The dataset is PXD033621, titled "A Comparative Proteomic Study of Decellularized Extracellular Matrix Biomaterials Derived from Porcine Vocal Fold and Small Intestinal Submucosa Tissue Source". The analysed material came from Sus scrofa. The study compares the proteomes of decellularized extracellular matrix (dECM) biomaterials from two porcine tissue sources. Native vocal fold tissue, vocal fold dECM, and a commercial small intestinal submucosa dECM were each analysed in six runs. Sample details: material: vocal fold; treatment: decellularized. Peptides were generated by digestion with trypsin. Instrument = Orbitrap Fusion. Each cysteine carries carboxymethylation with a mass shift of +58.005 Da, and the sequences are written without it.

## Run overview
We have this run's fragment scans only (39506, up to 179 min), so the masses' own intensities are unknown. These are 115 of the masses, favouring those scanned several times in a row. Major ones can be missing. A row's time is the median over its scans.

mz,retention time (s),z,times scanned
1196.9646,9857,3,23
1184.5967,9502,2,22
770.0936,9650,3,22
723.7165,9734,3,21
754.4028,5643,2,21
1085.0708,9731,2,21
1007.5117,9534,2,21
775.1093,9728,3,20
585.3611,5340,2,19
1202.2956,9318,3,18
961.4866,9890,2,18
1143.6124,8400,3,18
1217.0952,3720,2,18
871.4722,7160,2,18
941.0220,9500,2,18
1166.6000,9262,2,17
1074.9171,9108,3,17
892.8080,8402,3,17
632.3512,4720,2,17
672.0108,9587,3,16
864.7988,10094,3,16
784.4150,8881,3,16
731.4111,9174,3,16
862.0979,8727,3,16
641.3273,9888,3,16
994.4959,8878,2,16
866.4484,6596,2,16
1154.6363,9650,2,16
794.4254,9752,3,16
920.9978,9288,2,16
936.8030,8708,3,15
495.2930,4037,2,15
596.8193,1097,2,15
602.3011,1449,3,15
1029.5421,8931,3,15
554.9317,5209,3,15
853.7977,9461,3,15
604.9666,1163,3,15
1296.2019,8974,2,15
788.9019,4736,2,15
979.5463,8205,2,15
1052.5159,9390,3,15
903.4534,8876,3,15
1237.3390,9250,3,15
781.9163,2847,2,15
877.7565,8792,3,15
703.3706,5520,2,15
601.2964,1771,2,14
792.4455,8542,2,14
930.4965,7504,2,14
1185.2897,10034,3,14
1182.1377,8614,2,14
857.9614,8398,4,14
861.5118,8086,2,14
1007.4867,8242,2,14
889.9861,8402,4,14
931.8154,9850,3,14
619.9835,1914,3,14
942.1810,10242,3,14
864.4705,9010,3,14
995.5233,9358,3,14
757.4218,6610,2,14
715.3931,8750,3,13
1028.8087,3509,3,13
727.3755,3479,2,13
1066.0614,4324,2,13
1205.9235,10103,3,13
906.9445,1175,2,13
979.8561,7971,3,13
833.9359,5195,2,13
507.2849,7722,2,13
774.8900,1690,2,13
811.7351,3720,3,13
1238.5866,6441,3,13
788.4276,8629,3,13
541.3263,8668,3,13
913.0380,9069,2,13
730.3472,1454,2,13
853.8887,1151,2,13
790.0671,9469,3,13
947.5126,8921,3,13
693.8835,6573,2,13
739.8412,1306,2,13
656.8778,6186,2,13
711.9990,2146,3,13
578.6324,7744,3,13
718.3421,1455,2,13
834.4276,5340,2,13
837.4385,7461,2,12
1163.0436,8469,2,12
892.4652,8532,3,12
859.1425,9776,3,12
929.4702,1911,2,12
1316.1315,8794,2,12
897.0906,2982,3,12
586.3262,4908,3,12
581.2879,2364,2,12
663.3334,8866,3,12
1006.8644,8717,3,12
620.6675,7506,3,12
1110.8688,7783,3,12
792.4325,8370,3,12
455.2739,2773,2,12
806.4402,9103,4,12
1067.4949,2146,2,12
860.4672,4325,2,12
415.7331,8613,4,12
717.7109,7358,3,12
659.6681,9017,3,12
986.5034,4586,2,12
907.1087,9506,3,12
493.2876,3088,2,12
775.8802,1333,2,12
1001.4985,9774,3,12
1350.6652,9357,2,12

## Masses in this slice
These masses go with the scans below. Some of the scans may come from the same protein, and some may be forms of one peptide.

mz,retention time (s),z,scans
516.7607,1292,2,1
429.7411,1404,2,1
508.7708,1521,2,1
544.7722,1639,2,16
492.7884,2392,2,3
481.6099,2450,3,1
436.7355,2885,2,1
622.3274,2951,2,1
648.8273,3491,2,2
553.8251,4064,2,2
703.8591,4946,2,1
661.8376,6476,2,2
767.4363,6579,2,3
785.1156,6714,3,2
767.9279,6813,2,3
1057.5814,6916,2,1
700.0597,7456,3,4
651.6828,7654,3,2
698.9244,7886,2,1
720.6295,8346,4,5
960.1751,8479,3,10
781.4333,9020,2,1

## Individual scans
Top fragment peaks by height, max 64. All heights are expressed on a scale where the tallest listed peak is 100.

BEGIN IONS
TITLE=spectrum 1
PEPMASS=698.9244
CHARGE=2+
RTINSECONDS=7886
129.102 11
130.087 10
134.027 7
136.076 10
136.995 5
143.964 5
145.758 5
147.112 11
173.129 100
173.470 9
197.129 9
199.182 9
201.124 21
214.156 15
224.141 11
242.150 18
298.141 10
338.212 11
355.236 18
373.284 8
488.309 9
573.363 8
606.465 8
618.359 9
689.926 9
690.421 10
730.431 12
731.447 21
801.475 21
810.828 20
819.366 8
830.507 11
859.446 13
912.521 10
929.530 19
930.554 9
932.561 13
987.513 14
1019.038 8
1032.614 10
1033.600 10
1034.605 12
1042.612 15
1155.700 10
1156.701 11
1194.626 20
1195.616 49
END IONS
Top candidate: QLLLQDIAELIK (almost certain)
Labelled peaks:
- y7, 801.475
- y8, 929.530
- b2, 242.150
- b3, 355.236
- a2, 214.156
- y9, 1042.612
- b2-H2O, 224.141
- y10 M+1, 1156.701
- b3-NH3, 338.212
- y1, 147.112
- y1-H2O, 129.102
- prec-NH3++, 690.421
- y10, 1155.700
- y1-NH3, 130.087
- y8-NH3, 912.521
- prec-H2O++, 689.926
- y3, 373.284
- y5, 573.363

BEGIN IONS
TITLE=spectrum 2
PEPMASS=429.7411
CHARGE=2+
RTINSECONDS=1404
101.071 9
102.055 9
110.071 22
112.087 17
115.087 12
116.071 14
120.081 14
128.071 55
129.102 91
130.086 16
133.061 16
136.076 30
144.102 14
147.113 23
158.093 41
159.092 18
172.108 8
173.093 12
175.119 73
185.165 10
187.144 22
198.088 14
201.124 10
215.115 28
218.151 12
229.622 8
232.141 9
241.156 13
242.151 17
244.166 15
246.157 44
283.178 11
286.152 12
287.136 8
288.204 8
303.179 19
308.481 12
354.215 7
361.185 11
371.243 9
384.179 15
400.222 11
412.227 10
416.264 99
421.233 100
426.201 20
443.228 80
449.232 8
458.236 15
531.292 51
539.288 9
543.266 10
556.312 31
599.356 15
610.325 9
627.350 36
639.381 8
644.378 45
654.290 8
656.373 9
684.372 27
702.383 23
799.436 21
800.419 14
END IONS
Top candidate: RELDLGR (highly likely)
Labelled peaks:
- prec-NH3++, 421.233
- y4-NH3, 443.228
- y1, 175.119
- y1-NH3, 158.093
- b5, 627.350
- y5-NH3, 556.312
- y2-NH3, 215.115
- b6, 684.372
- y6, 702.383
- imm(R-NH3), 112.087
- a5, 599.356
- b2, 286.152
- a6, 656.373
- imm(E), 102.055
- y2, 232.141
- a3, 371.243
- b5-NH3, 610.325

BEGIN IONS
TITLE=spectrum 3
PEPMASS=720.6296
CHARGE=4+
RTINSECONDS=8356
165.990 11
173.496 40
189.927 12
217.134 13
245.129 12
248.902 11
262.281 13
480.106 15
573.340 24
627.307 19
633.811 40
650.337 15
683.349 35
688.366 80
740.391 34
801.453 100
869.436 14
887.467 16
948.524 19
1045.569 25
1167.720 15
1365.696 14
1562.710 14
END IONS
Top candidate: LGDPAEYAHLAQVIIENPFLN[Deamidated]GEVIR (highly likely)
Labelled peaks:
- y7, 801.453
- y6, 688.366
- b12++, 633.811
- b13++, 683.349
- y9, 1045.569
- y5, 573.340
- y8, 948.524
- b13, 1365.696
- internal-PF-CO, 217.134
- internal-PF, 245.129

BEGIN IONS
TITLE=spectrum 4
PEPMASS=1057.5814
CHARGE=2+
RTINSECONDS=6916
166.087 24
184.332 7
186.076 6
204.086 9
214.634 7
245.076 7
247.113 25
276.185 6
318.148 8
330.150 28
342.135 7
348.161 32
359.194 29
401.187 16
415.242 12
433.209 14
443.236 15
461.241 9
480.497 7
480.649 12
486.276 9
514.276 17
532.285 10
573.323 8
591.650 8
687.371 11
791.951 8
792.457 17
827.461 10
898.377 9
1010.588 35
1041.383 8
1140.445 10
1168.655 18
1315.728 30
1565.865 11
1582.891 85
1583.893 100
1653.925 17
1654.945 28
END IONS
Top candidate: VM[Oxidation]TIAPGLFGTPLLNTLPDK (almost certain)
Labelled peaks:
- y15 M+1, 1583.893
- y15, 1582.891
- y9, 1010.588
- b3, 348.161
- y12, 1315.728
- y3, 359.194
- b3-H2O, 330.150
- b2, 247.113
- y11, 1168.655
- b5-H2O, 514.276
- y16, 1653.925
- b4-H2O, 443.236
- y15-NH3, 1565.865
- y6, 687.371
- b5, 532.285
- y16++, 827.461
- b4, 461.241
- y15++, 791.951
- y5, 573.323

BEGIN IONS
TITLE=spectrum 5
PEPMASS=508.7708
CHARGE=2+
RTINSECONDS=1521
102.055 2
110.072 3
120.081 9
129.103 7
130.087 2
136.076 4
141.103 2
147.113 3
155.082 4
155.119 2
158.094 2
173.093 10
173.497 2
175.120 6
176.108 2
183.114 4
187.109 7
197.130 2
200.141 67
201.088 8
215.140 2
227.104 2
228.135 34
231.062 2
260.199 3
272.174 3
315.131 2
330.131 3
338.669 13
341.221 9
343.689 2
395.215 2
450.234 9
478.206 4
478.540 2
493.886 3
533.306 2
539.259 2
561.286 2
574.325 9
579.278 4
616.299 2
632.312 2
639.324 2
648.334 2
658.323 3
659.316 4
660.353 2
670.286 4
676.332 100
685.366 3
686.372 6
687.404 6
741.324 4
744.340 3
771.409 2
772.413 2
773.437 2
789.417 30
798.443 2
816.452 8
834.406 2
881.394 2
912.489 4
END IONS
Top candidate: NIIPETSSR (almost certain)
Labelled peaks:
- y6, 676.332
- a2, 200.141
- b2, 228.135
- y7, 789.417
- y6++, 338.669
- b3, 341.221
- y4, 450.234
- y1, 175.120
- y5, 579.278
- y6-H2O, 658.323
- imm(E), 102.055
- y7++, 395.215
- internal-PE, 227.104
- y7-H2O, 771.409
- y1-NH3, 158.094

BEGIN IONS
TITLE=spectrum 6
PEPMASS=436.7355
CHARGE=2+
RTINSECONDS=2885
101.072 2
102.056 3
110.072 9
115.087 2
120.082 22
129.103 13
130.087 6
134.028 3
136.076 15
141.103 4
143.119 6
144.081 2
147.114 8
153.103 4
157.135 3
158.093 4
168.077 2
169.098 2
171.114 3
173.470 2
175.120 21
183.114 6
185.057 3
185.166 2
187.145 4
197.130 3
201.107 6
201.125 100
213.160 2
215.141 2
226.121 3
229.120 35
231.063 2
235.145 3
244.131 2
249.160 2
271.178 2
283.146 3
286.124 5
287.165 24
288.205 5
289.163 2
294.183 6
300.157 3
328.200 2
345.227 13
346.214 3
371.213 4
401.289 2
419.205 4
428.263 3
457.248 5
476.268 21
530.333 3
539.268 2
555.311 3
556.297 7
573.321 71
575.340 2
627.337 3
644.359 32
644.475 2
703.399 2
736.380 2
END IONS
Top candidate: DLAPMGIR (almost certain)
Labelled peaks:
- a2, 201.125
- y5, 573.321
- b2, 229.120
- y6, 644.359
- y5++, 287.165
- y4, 476.268
- y1, 175.120
- y3, 345.227
- y5-NH3, 556.297
- internal-GI-CO, 143.119
- y2, 288.205
- internal-PMG, 286.124
- y1-NH3, 158.093
- internal-AP-CO, 141.103
- y6-NH3, 627.337
- internal-GI, 171.114
- b3, 300.157
- y2-NH3, 271.178
- y3-NH3, 328.200
- internal-AP, 169.098

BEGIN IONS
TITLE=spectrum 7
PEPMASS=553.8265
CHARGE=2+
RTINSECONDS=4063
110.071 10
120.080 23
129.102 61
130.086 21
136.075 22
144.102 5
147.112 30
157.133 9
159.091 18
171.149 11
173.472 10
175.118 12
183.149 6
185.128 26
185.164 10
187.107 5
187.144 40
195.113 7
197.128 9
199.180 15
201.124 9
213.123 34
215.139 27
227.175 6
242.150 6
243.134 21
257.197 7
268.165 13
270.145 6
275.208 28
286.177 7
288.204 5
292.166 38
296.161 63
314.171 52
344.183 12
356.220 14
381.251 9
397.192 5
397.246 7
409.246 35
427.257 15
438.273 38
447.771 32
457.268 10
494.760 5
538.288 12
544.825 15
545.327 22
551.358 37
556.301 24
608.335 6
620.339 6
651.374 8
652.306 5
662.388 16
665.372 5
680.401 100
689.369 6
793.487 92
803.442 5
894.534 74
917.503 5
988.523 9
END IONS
Top candidate: LEALELYKK (more likely than not)
Labelled peaks:
- y5, 680.401
- y6, 793.487
- b3-H2O, 296.161
- y1-H2O, 129.102
- b3, 314.171
- y3, 438.273
- internal-YK, 292.166
- y4, 551.358
- b4-H2O, 409.246
- y1, 147.112
- y2, 275.208
- a2, 215.139
- internal-AL, 185.128
- b5, 556.301
- imm(Y), 136.075
- b2, 243.134
- y1-NH3, 130.086
- y5-H2O, 662.388
- prec-H2O++, 544.825
- b4, 427.257
- internal-LEL, 356.220
- b5-H2O, 538.288
- internal-AL-CO, 157.133
- b6-H2O, 651.374
- y2-H2O, 257.197
- y6++, 397.246
- a3, 286.177

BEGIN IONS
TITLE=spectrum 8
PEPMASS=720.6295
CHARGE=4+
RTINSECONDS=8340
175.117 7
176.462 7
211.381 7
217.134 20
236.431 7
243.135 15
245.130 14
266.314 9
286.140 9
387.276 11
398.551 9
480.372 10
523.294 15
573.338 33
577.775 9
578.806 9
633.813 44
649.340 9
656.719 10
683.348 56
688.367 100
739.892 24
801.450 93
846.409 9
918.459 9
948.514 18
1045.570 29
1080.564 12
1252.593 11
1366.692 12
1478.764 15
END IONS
The same precursor as scan 3 and at about the same time. Recurring here: scan 3's b12++, b13++, y5, y6, y7, y8 and y9.
Top candidate: LGDPAEYAHLAQVIIENPFLN[Deamidated]GEVIR (highly likely)
Labelled peaks:
- y6, 688.367
- y7, 801.450
- b13++, 683.348
- b12++, 633.813
- y5, 573.338
- y9, 1045.570
- b14++, 739.892
- internal-PF-CO, 217.134
- y8, 948.514
- internal-IE, 243.135
- y9++, 523.294
- b14, 1478.764
- internal-PF, 245.130
- y3, 387.276
- b3, 286.140
- y1, 175.117

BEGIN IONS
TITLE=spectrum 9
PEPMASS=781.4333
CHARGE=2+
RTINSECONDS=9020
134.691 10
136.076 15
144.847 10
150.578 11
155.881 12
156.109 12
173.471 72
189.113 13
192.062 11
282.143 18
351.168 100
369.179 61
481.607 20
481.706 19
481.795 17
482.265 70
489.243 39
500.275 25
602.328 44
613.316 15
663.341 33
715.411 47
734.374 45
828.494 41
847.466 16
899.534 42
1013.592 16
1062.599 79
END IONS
Top candidate: [Formyl]-GLTSLYALILNNNK (about even)
Labelled peaks:
- y9, 1062.599
- b5-H2O, 482.265
- b4-H2O, 369.179
- y6, 715.411
- b7, 734.374
- y5, 602.328
- y8, 899.534
- y7, 828.494
- y4, 489.243
- b6, 663.341
- b5, 500.275
- b3-H2O, 282.143
- b8, 847.466
- imm(Y), 136.076

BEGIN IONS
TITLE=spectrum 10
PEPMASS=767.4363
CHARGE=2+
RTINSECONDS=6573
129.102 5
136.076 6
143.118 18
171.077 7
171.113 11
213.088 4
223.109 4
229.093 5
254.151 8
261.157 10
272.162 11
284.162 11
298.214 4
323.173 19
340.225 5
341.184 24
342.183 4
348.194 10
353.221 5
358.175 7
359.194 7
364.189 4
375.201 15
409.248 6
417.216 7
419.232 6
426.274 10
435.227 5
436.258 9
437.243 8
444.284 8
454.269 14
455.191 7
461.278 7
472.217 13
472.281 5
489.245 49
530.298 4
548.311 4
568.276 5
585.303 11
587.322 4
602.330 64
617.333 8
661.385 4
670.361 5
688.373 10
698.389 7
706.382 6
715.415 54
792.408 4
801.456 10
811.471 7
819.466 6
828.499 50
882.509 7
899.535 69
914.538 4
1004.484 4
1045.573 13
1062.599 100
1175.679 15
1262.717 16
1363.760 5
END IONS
Top candidate: GLTSLYALILNNNK (almost certain)
Labelled peaks:
- y9, 1062.599
- y8, 899.535
- y5, 602.330
- y6, 715.415
- y7, 828.499
- y4, 489.245
- b4-H2O, 341.184
- a2, 143.118
- y11, 1262.717
- y10, 1175.679
- y3, 375.201
- b5-H2O, 454.269
- y9-NH3, 1045.573
- y4-NH3, 472.217
- b3, 272.162
- y5-NH3, 585.303
- b2, 171.113
- b7-H2O, 688.373
- internal-LYA, 348.194
- b8-H2O, 801.456
- y2, 261.157
- a5, 444.284
- b3-H2O, 254.151
- b6-H2O, 617.333
- b4, 359.194
- y8-NH3, 882.509
- internal-LYAL, 461.278
- y6-NH3, 698.389
- y3-NH3, 358.175
- y7-NH3, 811.471
- b7, 706.382
- imm(Y), 136.076
- b8, 819.466
- b5, 472.281
- y1-H2O, 129.102
- y12, 1363.760
- internal-SLYA, 435.227
- internal-NN, 229.093
- b9-H2O, 914.538
- internal-ALI, 298.214
- internal-SLY, 364.189

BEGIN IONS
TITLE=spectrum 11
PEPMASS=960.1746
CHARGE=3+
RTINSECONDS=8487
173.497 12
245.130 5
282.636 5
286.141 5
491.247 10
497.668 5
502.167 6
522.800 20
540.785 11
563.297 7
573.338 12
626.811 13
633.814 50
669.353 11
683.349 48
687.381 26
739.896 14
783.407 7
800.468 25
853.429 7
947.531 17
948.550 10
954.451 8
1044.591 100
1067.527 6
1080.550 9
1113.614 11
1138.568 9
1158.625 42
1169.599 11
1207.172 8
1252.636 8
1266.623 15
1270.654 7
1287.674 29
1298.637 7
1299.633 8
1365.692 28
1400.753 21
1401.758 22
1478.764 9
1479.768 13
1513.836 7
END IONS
Compared with scan 8, the neutral mass is about 0.99 Da lighter. Recurring here: scan 8's b3, b12++, b13++, b14, b14++ and y5. Shifted by that mass, divided by the ion's charge: that scan's y6 to 687.381, y7 to 800.468, y8 to 947.531, y9 to 1044.591, y9++ to 522.800.
Top candidate: LGDPAEYAHLAQVIIENPFLNGEVIR (almost certain)
Labelled peaks:
- y9, 1044.591
- b12++, 633.814
- b13++, 683.349
- y10, 1158.625
- y11, 1287.674
- b13, 1365.692
- y6, 687.381
- y7, 800.468
- y12 M+1, 1401.758
- y12, 1400.753
- y9++, 522.800
- y8, 947.531
- b12, 1266.623
- b14++, 739.896
- b14 M+1, 1479.768
- y5, 573.338
- b14, 1478.764
- b11, 1138.568
- b9, 954.451
- y13, 1513.836
- y11-NH3, 1270.654
- b10, 1067.527
- b3, 286.141
- internal-PF, 245.130

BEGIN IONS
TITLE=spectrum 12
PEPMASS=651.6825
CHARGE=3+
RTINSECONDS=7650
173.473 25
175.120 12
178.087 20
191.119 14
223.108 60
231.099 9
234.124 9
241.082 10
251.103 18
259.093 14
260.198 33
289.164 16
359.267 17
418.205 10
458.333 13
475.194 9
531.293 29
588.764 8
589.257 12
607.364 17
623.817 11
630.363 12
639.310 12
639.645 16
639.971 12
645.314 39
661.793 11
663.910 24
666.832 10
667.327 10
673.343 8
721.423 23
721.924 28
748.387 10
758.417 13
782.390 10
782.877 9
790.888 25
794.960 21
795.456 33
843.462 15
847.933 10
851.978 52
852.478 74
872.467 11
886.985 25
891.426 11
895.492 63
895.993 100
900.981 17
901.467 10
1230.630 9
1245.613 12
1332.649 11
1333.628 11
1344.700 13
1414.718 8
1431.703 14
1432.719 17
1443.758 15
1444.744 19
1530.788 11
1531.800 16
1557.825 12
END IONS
Top candidate: YSNFDILRDELEVVLK (almost certain)
Labelled peaks:
- y15++ M+1, 895.993
- y14++ M+1, 852.478
- y15++, 895.492
- a2, 223.108
- y14++, 851.978
- y2, 260.198
- y13++ M+1, 795.456
- y12++ M+1, 721.924
- y15-NH3++, 886.985
- y11++, 663.910
- y12++, 721.423
- y13++, 794.960
- b2, 251.103
- y10++, 607.364
- y3, 359.267
- y14-NH3++, 843.462
- y4, 458.333

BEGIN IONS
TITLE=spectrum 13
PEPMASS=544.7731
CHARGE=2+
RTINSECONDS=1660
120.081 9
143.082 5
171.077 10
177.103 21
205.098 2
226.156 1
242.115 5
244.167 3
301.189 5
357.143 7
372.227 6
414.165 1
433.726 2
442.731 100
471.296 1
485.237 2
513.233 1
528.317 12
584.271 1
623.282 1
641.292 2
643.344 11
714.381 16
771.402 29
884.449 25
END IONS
Top candidate: none found

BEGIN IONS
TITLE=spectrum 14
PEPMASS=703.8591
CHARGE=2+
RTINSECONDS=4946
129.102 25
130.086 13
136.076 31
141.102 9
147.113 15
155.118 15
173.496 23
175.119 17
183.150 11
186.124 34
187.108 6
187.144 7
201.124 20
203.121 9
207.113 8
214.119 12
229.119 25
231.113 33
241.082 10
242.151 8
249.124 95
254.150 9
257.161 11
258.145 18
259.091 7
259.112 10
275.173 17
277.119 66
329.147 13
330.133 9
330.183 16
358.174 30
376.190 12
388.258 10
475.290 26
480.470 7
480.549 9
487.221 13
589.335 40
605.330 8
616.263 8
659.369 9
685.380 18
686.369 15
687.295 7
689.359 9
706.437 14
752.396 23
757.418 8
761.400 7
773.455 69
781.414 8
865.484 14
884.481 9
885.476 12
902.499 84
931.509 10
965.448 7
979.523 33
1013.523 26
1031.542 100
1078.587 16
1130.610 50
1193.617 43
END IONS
Top candidate: EFVEEALNSLQK (almost certain)
Labelled peaks:
- y9, 1031.542
- a2, 249.124
- y8, 902.499
- y7, 773.455
- b2, 277.119
- y10, 1130.610
- y5, 589.335
- b3-H2O, 358.174
- y4, 475.290
- y9-H2O, 1013.523
- y1-H2O, 129.102
- internal-VE, 229.119
- internal-SL, 201.124
- y2-NH3, 258.145
- y2, 275.173
- y1, 147.113
- y1-NH3, 130.086
- b4-H2O, 487.221
- y8-NH3, 885.476
- b3, 376.190
- y2-H2O, 257.161
- y3, 388.258
- b2-H2O, 259.112
- internal-EEA, 330.133
- y8-H2O, 884.481
- b5-H2O, 616.263
- internal-LQ, 242.151
- b6-H2O, 687.295

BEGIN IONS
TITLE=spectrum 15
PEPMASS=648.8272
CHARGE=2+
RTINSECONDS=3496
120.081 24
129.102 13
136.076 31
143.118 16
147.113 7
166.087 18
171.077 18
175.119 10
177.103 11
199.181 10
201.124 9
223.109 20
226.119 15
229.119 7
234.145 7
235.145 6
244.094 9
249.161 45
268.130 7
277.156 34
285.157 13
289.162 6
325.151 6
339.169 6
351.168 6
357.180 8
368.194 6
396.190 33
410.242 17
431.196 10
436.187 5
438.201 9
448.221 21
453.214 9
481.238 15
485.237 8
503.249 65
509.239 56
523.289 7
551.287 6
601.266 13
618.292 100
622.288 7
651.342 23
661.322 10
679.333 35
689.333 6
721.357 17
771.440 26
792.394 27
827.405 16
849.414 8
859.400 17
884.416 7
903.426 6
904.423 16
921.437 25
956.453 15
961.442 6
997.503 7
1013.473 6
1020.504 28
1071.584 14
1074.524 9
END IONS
Top candidate: LYVEAAFPGDSK (almost certain)
Labelled peaks:
- y5, 503.249
- a2, 249.161
- b2, 277.156
- imm(Y), 136.076
- y10, 1020.504
- y8, 792.394
- y9, 921.437
- imm(F), 120.081
- y7, 721.357
- y1-H2O, 129.102
- y5-H2O, 485.237
- y1, 147.113
- y2, 234.145
- y9-H2O, 903.426

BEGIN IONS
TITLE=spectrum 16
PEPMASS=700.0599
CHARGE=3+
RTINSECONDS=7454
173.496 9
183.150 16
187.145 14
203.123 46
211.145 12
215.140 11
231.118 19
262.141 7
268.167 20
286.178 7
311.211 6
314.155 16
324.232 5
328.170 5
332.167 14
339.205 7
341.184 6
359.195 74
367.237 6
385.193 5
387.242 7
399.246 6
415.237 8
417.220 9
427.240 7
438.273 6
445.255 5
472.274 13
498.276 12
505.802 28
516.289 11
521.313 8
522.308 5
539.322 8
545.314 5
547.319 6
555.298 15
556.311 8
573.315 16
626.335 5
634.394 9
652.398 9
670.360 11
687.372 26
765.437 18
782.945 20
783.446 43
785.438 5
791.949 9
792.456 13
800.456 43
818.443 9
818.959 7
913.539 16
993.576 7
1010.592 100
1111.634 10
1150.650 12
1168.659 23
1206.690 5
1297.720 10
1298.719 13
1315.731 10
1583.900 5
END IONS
Against scan 4, the neutral mass is about 15.99 Da lighter. Shared peaks include that scan's y3, y6, y9, y11, y12 and y15++. Moved by the same mass: scan 4's b2 to 231.118, b3 to 332.167, b4 to 445.255, b5 to 516.289.
Top candidate: VMTIAPGLFGTPLLNTLPDK (almost certain)
Labelled peaks:
- y9, 1010.592
- y3, 359.195
- a2, 203.123
- b8, 783.446
- y7, 800.456
- y9++, 505.802
- y6, 687.372
- y11, 1168.659
- internal-PGL, 268.167
- y15-H2O++, 782.945
- b2, 231.118
- b8-H2O, 765.437
- b3-H2O, 314.155
- internal-PL-CO, 183.150
- y8, 913.539
- internal-TI-CO, 187.145
- b3, 332.167
- y4, 472.274
- y15++ M+1, 792.456
- b13, 1298.719
- b5-H2O, 498.276
- y11-H2O, 1150.650
- internal-PL, 211.145
- internal-TI, 215.140
- b5, 516.289
- b7, 670.360
- y12-H2O, 1297.720
- y10, 1111.634
- y12, 1315.731
- y15++, 791.949
- internal-MTIA, 417.220
- internal-PLLNT, 539.322
- internal-PGLF, 415.237
- y9-NH3, 993.576
- y2, 262.141
- internal-TIA, 286.178
- b4-H2O, 427.240
- y16-NH3++, 818.959
- internal-IAPG, 339.205
- y3-H2O, 341.184
- y10-H2O++, 547.319
- internal-PLLN, 438.273
- b4, 445.255
- internal-PLL, 324.232

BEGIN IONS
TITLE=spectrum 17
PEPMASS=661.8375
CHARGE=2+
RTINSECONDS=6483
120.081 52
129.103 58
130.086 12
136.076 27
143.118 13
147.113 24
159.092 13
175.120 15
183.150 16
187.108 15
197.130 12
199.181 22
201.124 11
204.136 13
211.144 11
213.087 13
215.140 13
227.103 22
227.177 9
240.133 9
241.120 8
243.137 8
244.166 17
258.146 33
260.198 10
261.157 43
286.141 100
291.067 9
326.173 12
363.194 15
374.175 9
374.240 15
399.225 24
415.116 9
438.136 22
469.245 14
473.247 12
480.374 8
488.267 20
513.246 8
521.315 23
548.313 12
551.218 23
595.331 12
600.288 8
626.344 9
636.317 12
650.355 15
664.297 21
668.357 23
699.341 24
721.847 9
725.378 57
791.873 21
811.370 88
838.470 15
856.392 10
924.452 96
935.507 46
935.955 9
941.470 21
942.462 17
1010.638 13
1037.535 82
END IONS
Top candidate: DGIILCEFINK (almost certain)
Labelled peaks:
- b3, 286.141
- y7, 924.452
- y6, 811.370
- y8, 1037.535
- y1-H2O, 129.103
- imm(F), 120.081
- y2, 261.157
- a3, 258.146
- b4, 399.225
- y1, 147.113
- internal-LCEF, 551.218
- y4, 521.315
- internal-II-CO, 199.181
- internal-CEF, 438.136
- y5, 650.355
- y3, 374.240
- y1-NH3, 130.086
- internal-CE, 291.067
- internal-II, 227.177

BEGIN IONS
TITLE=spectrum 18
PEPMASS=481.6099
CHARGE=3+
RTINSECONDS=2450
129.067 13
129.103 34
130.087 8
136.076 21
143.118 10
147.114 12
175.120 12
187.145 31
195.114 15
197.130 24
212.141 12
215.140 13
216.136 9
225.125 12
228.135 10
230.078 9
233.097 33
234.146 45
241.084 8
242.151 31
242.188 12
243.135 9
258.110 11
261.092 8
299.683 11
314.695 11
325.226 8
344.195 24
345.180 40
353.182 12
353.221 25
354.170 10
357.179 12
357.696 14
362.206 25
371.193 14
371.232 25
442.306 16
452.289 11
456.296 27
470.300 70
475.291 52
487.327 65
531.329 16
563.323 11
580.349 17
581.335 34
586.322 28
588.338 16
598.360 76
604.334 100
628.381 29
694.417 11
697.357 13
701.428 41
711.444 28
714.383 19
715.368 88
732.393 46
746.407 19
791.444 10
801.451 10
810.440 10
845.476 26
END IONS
Top candidate: KLEVQLQELQSK (almost certain)
Labelled peaks:
- y5, 604.334
- y6-NH3, 715.368
- b5, 598.360
- b4, 470.300
- y4, 475.291
- y6, 732.393
- y2, 234.146
- y3-NH3, 345.180
- b5-NH3, 581.335
- y1-H2O, 129.103
- internal-QL, 242.151
- y5-H2O, 586.322
- b6, 711.444
- y7, 845.476
- y3, 362.206
- b3-H2O, 353.221
- b3, 371.232
- y3-H2O, 344.195
- y6-H2O, 714.383
- b5-H2O, 580.349
- a4, 442.306
- y6-H2O++, 357.696
- internal-LQE, 371.193
- internal-LE-CO, 215.140
- internal-LE-H2O, 225.125
- y1, 147.114
- internal-EVQ, 357.179
- b2, 242.188
- internal-LQE-H2O, 353.182
- internal-QE, 258.110
- b6-NH3, 694.417
- b5++, 299.683
- b4-H2O, 452.289
- internal-VQ, 228.135
- internal-LE, 243.135
- y2-H2O, 216.136
- y1-NH3, 130.087

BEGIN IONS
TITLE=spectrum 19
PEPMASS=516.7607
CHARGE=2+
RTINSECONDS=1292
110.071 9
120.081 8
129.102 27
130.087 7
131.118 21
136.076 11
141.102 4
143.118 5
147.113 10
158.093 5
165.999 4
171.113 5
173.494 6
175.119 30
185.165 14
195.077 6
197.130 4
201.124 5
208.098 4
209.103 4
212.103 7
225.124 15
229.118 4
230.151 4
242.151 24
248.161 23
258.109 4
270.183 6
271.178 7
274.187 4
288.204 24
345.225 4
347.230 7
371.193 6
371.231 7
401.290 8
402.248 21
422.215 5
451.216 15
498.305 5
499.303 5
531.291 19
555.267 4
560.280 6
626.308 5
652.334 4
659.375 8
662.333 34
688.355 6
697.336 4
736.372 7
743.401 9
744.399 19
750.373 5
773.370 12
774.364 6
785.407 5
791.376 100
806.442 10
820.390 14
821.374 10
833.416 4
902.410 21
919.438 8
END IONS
Top candidate: LQEMEGAVR (almost certain)
Labelled peaks:
- y7, 791.376
- y6, 662.333
- y1, 175.119
- b2, 242.151
- y4, 402.248
- y8-NH3, 902.410
- y5, 531.291
- y8-H2O++, 451.216
- b2-NH3, 225.124
- y7-H2O, 773.370
- y8, 919.438
- b3, 371.193
- internal-AV-CO, 143.118
- y1-NH3, 158.093
- internal-AV, 171.113
- y2, 274.187
- internal-QE, 258.109
- y3, 345.225

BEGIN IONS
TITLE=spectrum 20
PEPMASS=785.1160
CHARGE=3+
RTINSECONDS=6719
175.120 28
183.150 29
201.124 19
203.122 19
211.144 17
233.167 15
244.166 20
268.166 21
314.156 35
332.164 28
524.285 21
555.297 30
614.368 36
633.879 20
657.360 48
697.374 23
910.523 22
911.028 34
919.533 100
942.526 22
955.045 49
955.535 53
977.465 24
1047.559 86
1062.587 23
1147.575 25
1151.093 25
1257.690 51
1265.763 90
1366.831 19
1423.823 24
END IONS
Against scan 16, this peptide measures about 255.17 Da heavier. Shared peaks include that scan's b3. Shifted by that mass: that scan's y3 to 614.368 (y5 here), y6 to 942.526 (y8 here), y9 to 1265.763 (y11 here), y10 to 1366.831 (y12 here), y11 to 1423.823 (y13 here).
Top candidate: VMTIAPGLFGTPLLNTLPDKVR (highly likely)
Labelled peaks:
- y17++, 919.533
- y11, 1265.763
- y18++, 955.045
- y5, 614.368
- b3-H2O, 314.156
- y17-NH3++, 911.028
- internal-PL-CO, 183.150
- y1, 175.120
- b3, 332.164
- y13, 1423.823
- y17-H2O++, 910.523
- y8, 942.526
- internal-PGL, 268.166
- y12, 1366.831
- a2, 203.122
- internal-PL, 211.144

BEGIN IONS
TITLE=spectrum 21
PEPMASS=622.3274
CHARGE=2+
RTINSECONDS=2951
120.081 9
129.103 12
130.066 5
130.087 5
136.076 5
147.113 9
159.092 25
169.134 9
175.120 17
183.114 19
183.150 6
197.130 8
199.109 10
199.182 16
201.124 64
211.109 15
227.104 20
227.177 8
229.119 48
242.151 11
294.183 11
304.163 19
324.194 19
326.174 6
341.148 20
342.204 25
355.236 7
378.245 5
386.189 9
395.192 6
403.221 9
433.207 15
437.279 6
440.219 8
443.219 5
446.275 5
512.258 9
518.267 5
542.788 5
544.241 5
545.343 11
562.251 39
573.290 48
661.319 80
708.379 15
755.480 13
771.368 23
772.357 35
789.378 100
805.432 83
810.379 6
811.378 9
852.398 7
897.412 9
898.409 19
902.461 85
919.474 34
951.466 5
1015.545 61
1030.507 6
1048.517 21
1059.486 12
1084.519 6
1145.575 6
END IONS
Top candidate: EVLLQVEEER (almost certain)
Labelled peaks:
- y6, 789.378
- y7, 902.461
- y5, 661.319
- a2, 201.124
- y8, 1015.545
- b2, 229.119
- y4, 562.251
- y6-NH3, 772.357
- b3, 342.204
- y6-H2O, 771.368
- b3-H2O, 324.194
- y2, 304.163
- y1, 175.120
- internal-LL-CO, 199.182
- y3, 433.207
- b2-H2O, 211.109
- internal-LQ, 242.151
- y6-H2O++, 386.189
- internal-LL, 227.177
- internal-LLQ, 355.236
- b4-H2O, 437.279
- y6++, 395.192
- y4-H2O, 544.241
- y7-NH3++, 443.219
Probably mixed in: VPENPPSMVFK, 2+, precursor 622.82. Ions: y1 147.113, b2 197.130, y2 294.183, b3 326.174, b4 440.219, y6 708.379, y7 805.432, b8 852.398, y8 919.474, b9 951.466, y9 1048.517, y10 1145.575

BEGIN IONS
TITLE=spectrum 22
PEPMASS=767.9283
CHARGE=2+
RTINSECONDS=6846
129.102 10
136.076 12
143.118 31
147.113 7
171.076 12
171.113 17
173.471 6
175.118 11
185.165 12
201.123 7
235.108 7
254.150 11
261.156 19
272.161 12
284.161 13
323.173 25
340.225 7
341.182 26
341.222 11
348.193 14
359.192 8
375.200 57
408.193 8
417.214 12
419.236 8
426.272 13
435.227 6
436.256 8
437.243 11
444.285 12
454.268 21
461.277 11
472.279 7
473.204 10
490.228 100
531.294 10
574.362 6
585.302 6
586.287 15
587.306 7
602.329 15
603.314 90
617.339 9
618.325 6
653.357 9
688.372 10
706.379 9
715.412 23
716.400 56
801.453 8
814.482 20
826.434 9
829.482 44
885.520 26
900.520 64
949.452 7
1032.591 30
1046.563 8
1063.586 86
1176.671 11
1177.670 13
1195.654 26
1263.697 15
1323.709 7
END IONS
Relative to scan 10, this peptide measures about 0.98 Da heavier. Recurring here: scan 10's b2, b3, b4, b5, b7, y2 and y3. Moved by the same mass: that scan's y4 to 490.228, y5 to 603.314, y6 to 716.400, y7 to 829.482, y8 to 900.520.
Top candidate: GLTSLYALILN[Deamidated]NNK (highly likely) / GLTSLYALILNN[Deamidated]NK (less likely)
The peaks do not settle the modification site.
Labelled peaks (top candidate):
- y4, 490.228
- y5, 603.314
- y9, 1063.586
- y8, 900.520
- y3, 375.200
- y6, 716.400
- y7, 829.482
- a2, 143.118
- b4-H2O, 341.182
- b5-H2O, 454.268
- y2, 261.156
- b2, 171.113
- y5-NH3, 586.287
- y11, 1263.697
- internal-LYA, 348.193
- y10 M+1, 1177.670
- b3, 272.161
- a5, 444.285
- imm(Y), 136.076
- b3-H2O, 254.150
- y10, 1176.671
- internal-LYAL, 461.277
- y4-NH3, 473.204
- y1-H2O, 129.102
- b7-H2O, 688.372
- b6-H2O, 617.339
- b7, 706.379
- y9-NH3, 1046.563
- b8-H2O, 801.453
- b4, 359.192
- internal-YA, 235.108
- internal-SL, 201.123
- y1, 147.113
- b5, 472.279
- internal-SLYA, 435.227

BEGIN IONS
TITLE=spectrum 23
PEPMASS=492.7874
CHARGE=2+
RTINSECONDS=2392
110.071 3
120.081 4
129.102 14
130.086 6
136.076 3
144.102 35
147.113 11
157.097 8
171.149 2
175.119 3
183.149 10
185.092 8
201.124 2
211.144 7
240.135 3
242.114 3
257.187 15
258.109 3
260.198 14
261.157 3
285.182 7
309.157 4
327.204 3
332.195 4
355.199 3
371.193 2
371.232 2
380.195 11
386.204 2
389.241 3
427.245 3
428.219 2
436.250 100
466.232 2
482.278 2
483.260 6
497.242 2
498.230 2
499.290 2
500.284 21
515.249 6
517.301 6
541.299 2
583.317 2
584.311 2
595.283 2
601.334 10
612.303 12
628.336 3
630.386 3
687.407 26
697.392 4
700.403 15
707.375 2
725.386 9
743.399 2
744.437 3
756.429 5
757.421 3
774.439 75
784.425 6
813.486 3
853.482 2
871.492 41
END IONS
Top candidate: IPSGLQELK (almost certain)
Labelled peaks:
- y8++, 436.250
- y7, 774.439
- y8, 871.492
- y6, 687.407
- y1-H2O, 129.102
- y2, 260.198
- internal-PSGLQE, 612.303
- y1, 147.113
- a2, 183.149
- b7, 725.386
- internal-PS-CO, 157.097
- internal-PS, 185.092
- b2, 211.144
- y1-NH3, 130.086
- y4, 517.301
- internal-PSGLQ, 483.260
- y7-H2O, 756.429
- a7, 697.392
- b4, 355.199
- y3, 389.241
- y8-H2O++, 427.245
- internal-QE, 258.109
- y5, 630.386
- internal-PSG, 242.114
- a4, 327.204
- internal-LQE, 371.193
- y8-H2O, 853.482
- b7-H2O, 707.375
- y3-H2O, 371.232
- internal-GLQE, 428.219
- internal-SGLQ, 386.204
- y4-H2O, 499.290

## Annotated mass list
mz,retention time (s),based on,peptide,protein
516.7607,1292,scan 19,LQEMEGAVR,Myosin-11 (A0A480PTG0)
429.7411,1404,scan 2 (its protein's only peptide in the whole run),RELDLGR,DISC1 scaffold protein (A0A8D0RPL7) (rests on one peptide)
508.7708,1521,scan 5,NIIPETSSR,Neprilysin (A0A8D2ADQ3)
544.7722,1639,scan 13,unknown,-
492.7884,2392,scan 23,IPSGLQELK,ASPN
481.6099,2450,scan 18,KLEVQLQELQSK,Myosin-11 (A0A480PTG0)
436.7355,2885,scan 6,DLAPMGIR,HSD17B10
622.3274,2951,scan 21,EVLLQVEEER,Myosin-11 (A0A480PTG0)
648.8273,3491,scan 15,LYVEAAFPGDSK,Neprilysin (A0A8D2ADQ3)
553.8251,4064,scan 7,LEALELYKK (uncertain),-
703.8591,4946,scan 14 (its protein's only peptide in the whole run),EFVEEALNSLQK,"ADP-ribose pyrophosphatase, mitochondrial (A0A480VYA5) (rests on one peptide)"
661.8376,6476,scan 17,DGIILCEFINK,CNN1
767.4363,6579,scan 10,GLTSLYALILNNNK,ASPN
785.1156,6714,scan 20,VMTIAPGLFGTPLLNTLPDKVR,HSD17B10
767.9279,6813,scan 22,GLTSLYALILN[Deamidated]NNK (site uncertain),ASPN
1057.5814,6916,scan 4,VM[Oxidation]TIAPGLFGTPLLNTLPDK,HSD17B10
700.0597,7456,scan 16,VMTIAPGLFGTPLLNTLPDK,HSD17B10
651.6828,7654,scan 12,YSNFDILRDELEVVLK,Neprilysin (A0A8D2ADQ3)
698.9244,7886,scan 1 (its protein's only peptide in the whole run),QLLLQDIAELIK,Deacetylase sirtuin-type domain-containing protein (A0A4X1VYR9) (rests on one peptide)
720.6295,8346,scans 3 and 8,LGDPAEYAHLAQVIIENPFLN[Deamidated]GEVIR,HSD17B10
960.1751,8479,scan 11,LGDPAEYAHLAQVIIENPFLNGEVIR,HSD17B10
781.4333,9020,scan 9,[Formyl]-GLTSLYALILNNNK (only a guess),"ASPN, if the peptide is right"

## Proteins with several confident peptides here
- Scans 3, 4, 6, 8, 11, 16 and 20: 4 peptides of 3-hydroxyacyl-CoA dehydrogenase type-2 (HSD17B10, A0A8D1WB63). These scans cover residues 217-246 and 259-284 of its 293 residues.
- Scans 5, 12 and 15: 3 peptides of Neprilysin (A0A8D2ADQ3). These scans cover residues 95-119 and 426-437 of its 750 residues.
- Scans 10, 22 and 23: 2 peptides of Asporin (ASPN, A0A8D1VZA0). These scans cover residues 114-127 and 294-302 of its 370 residues. Scan 9 may belong here too.
- Scans 18, 19 and 21: 3 peptides of Myosin-11 (A0A480PTG0). These scans cover residues 1263-1274, 1808-1816 and 1860-1869 of its 1979 residues.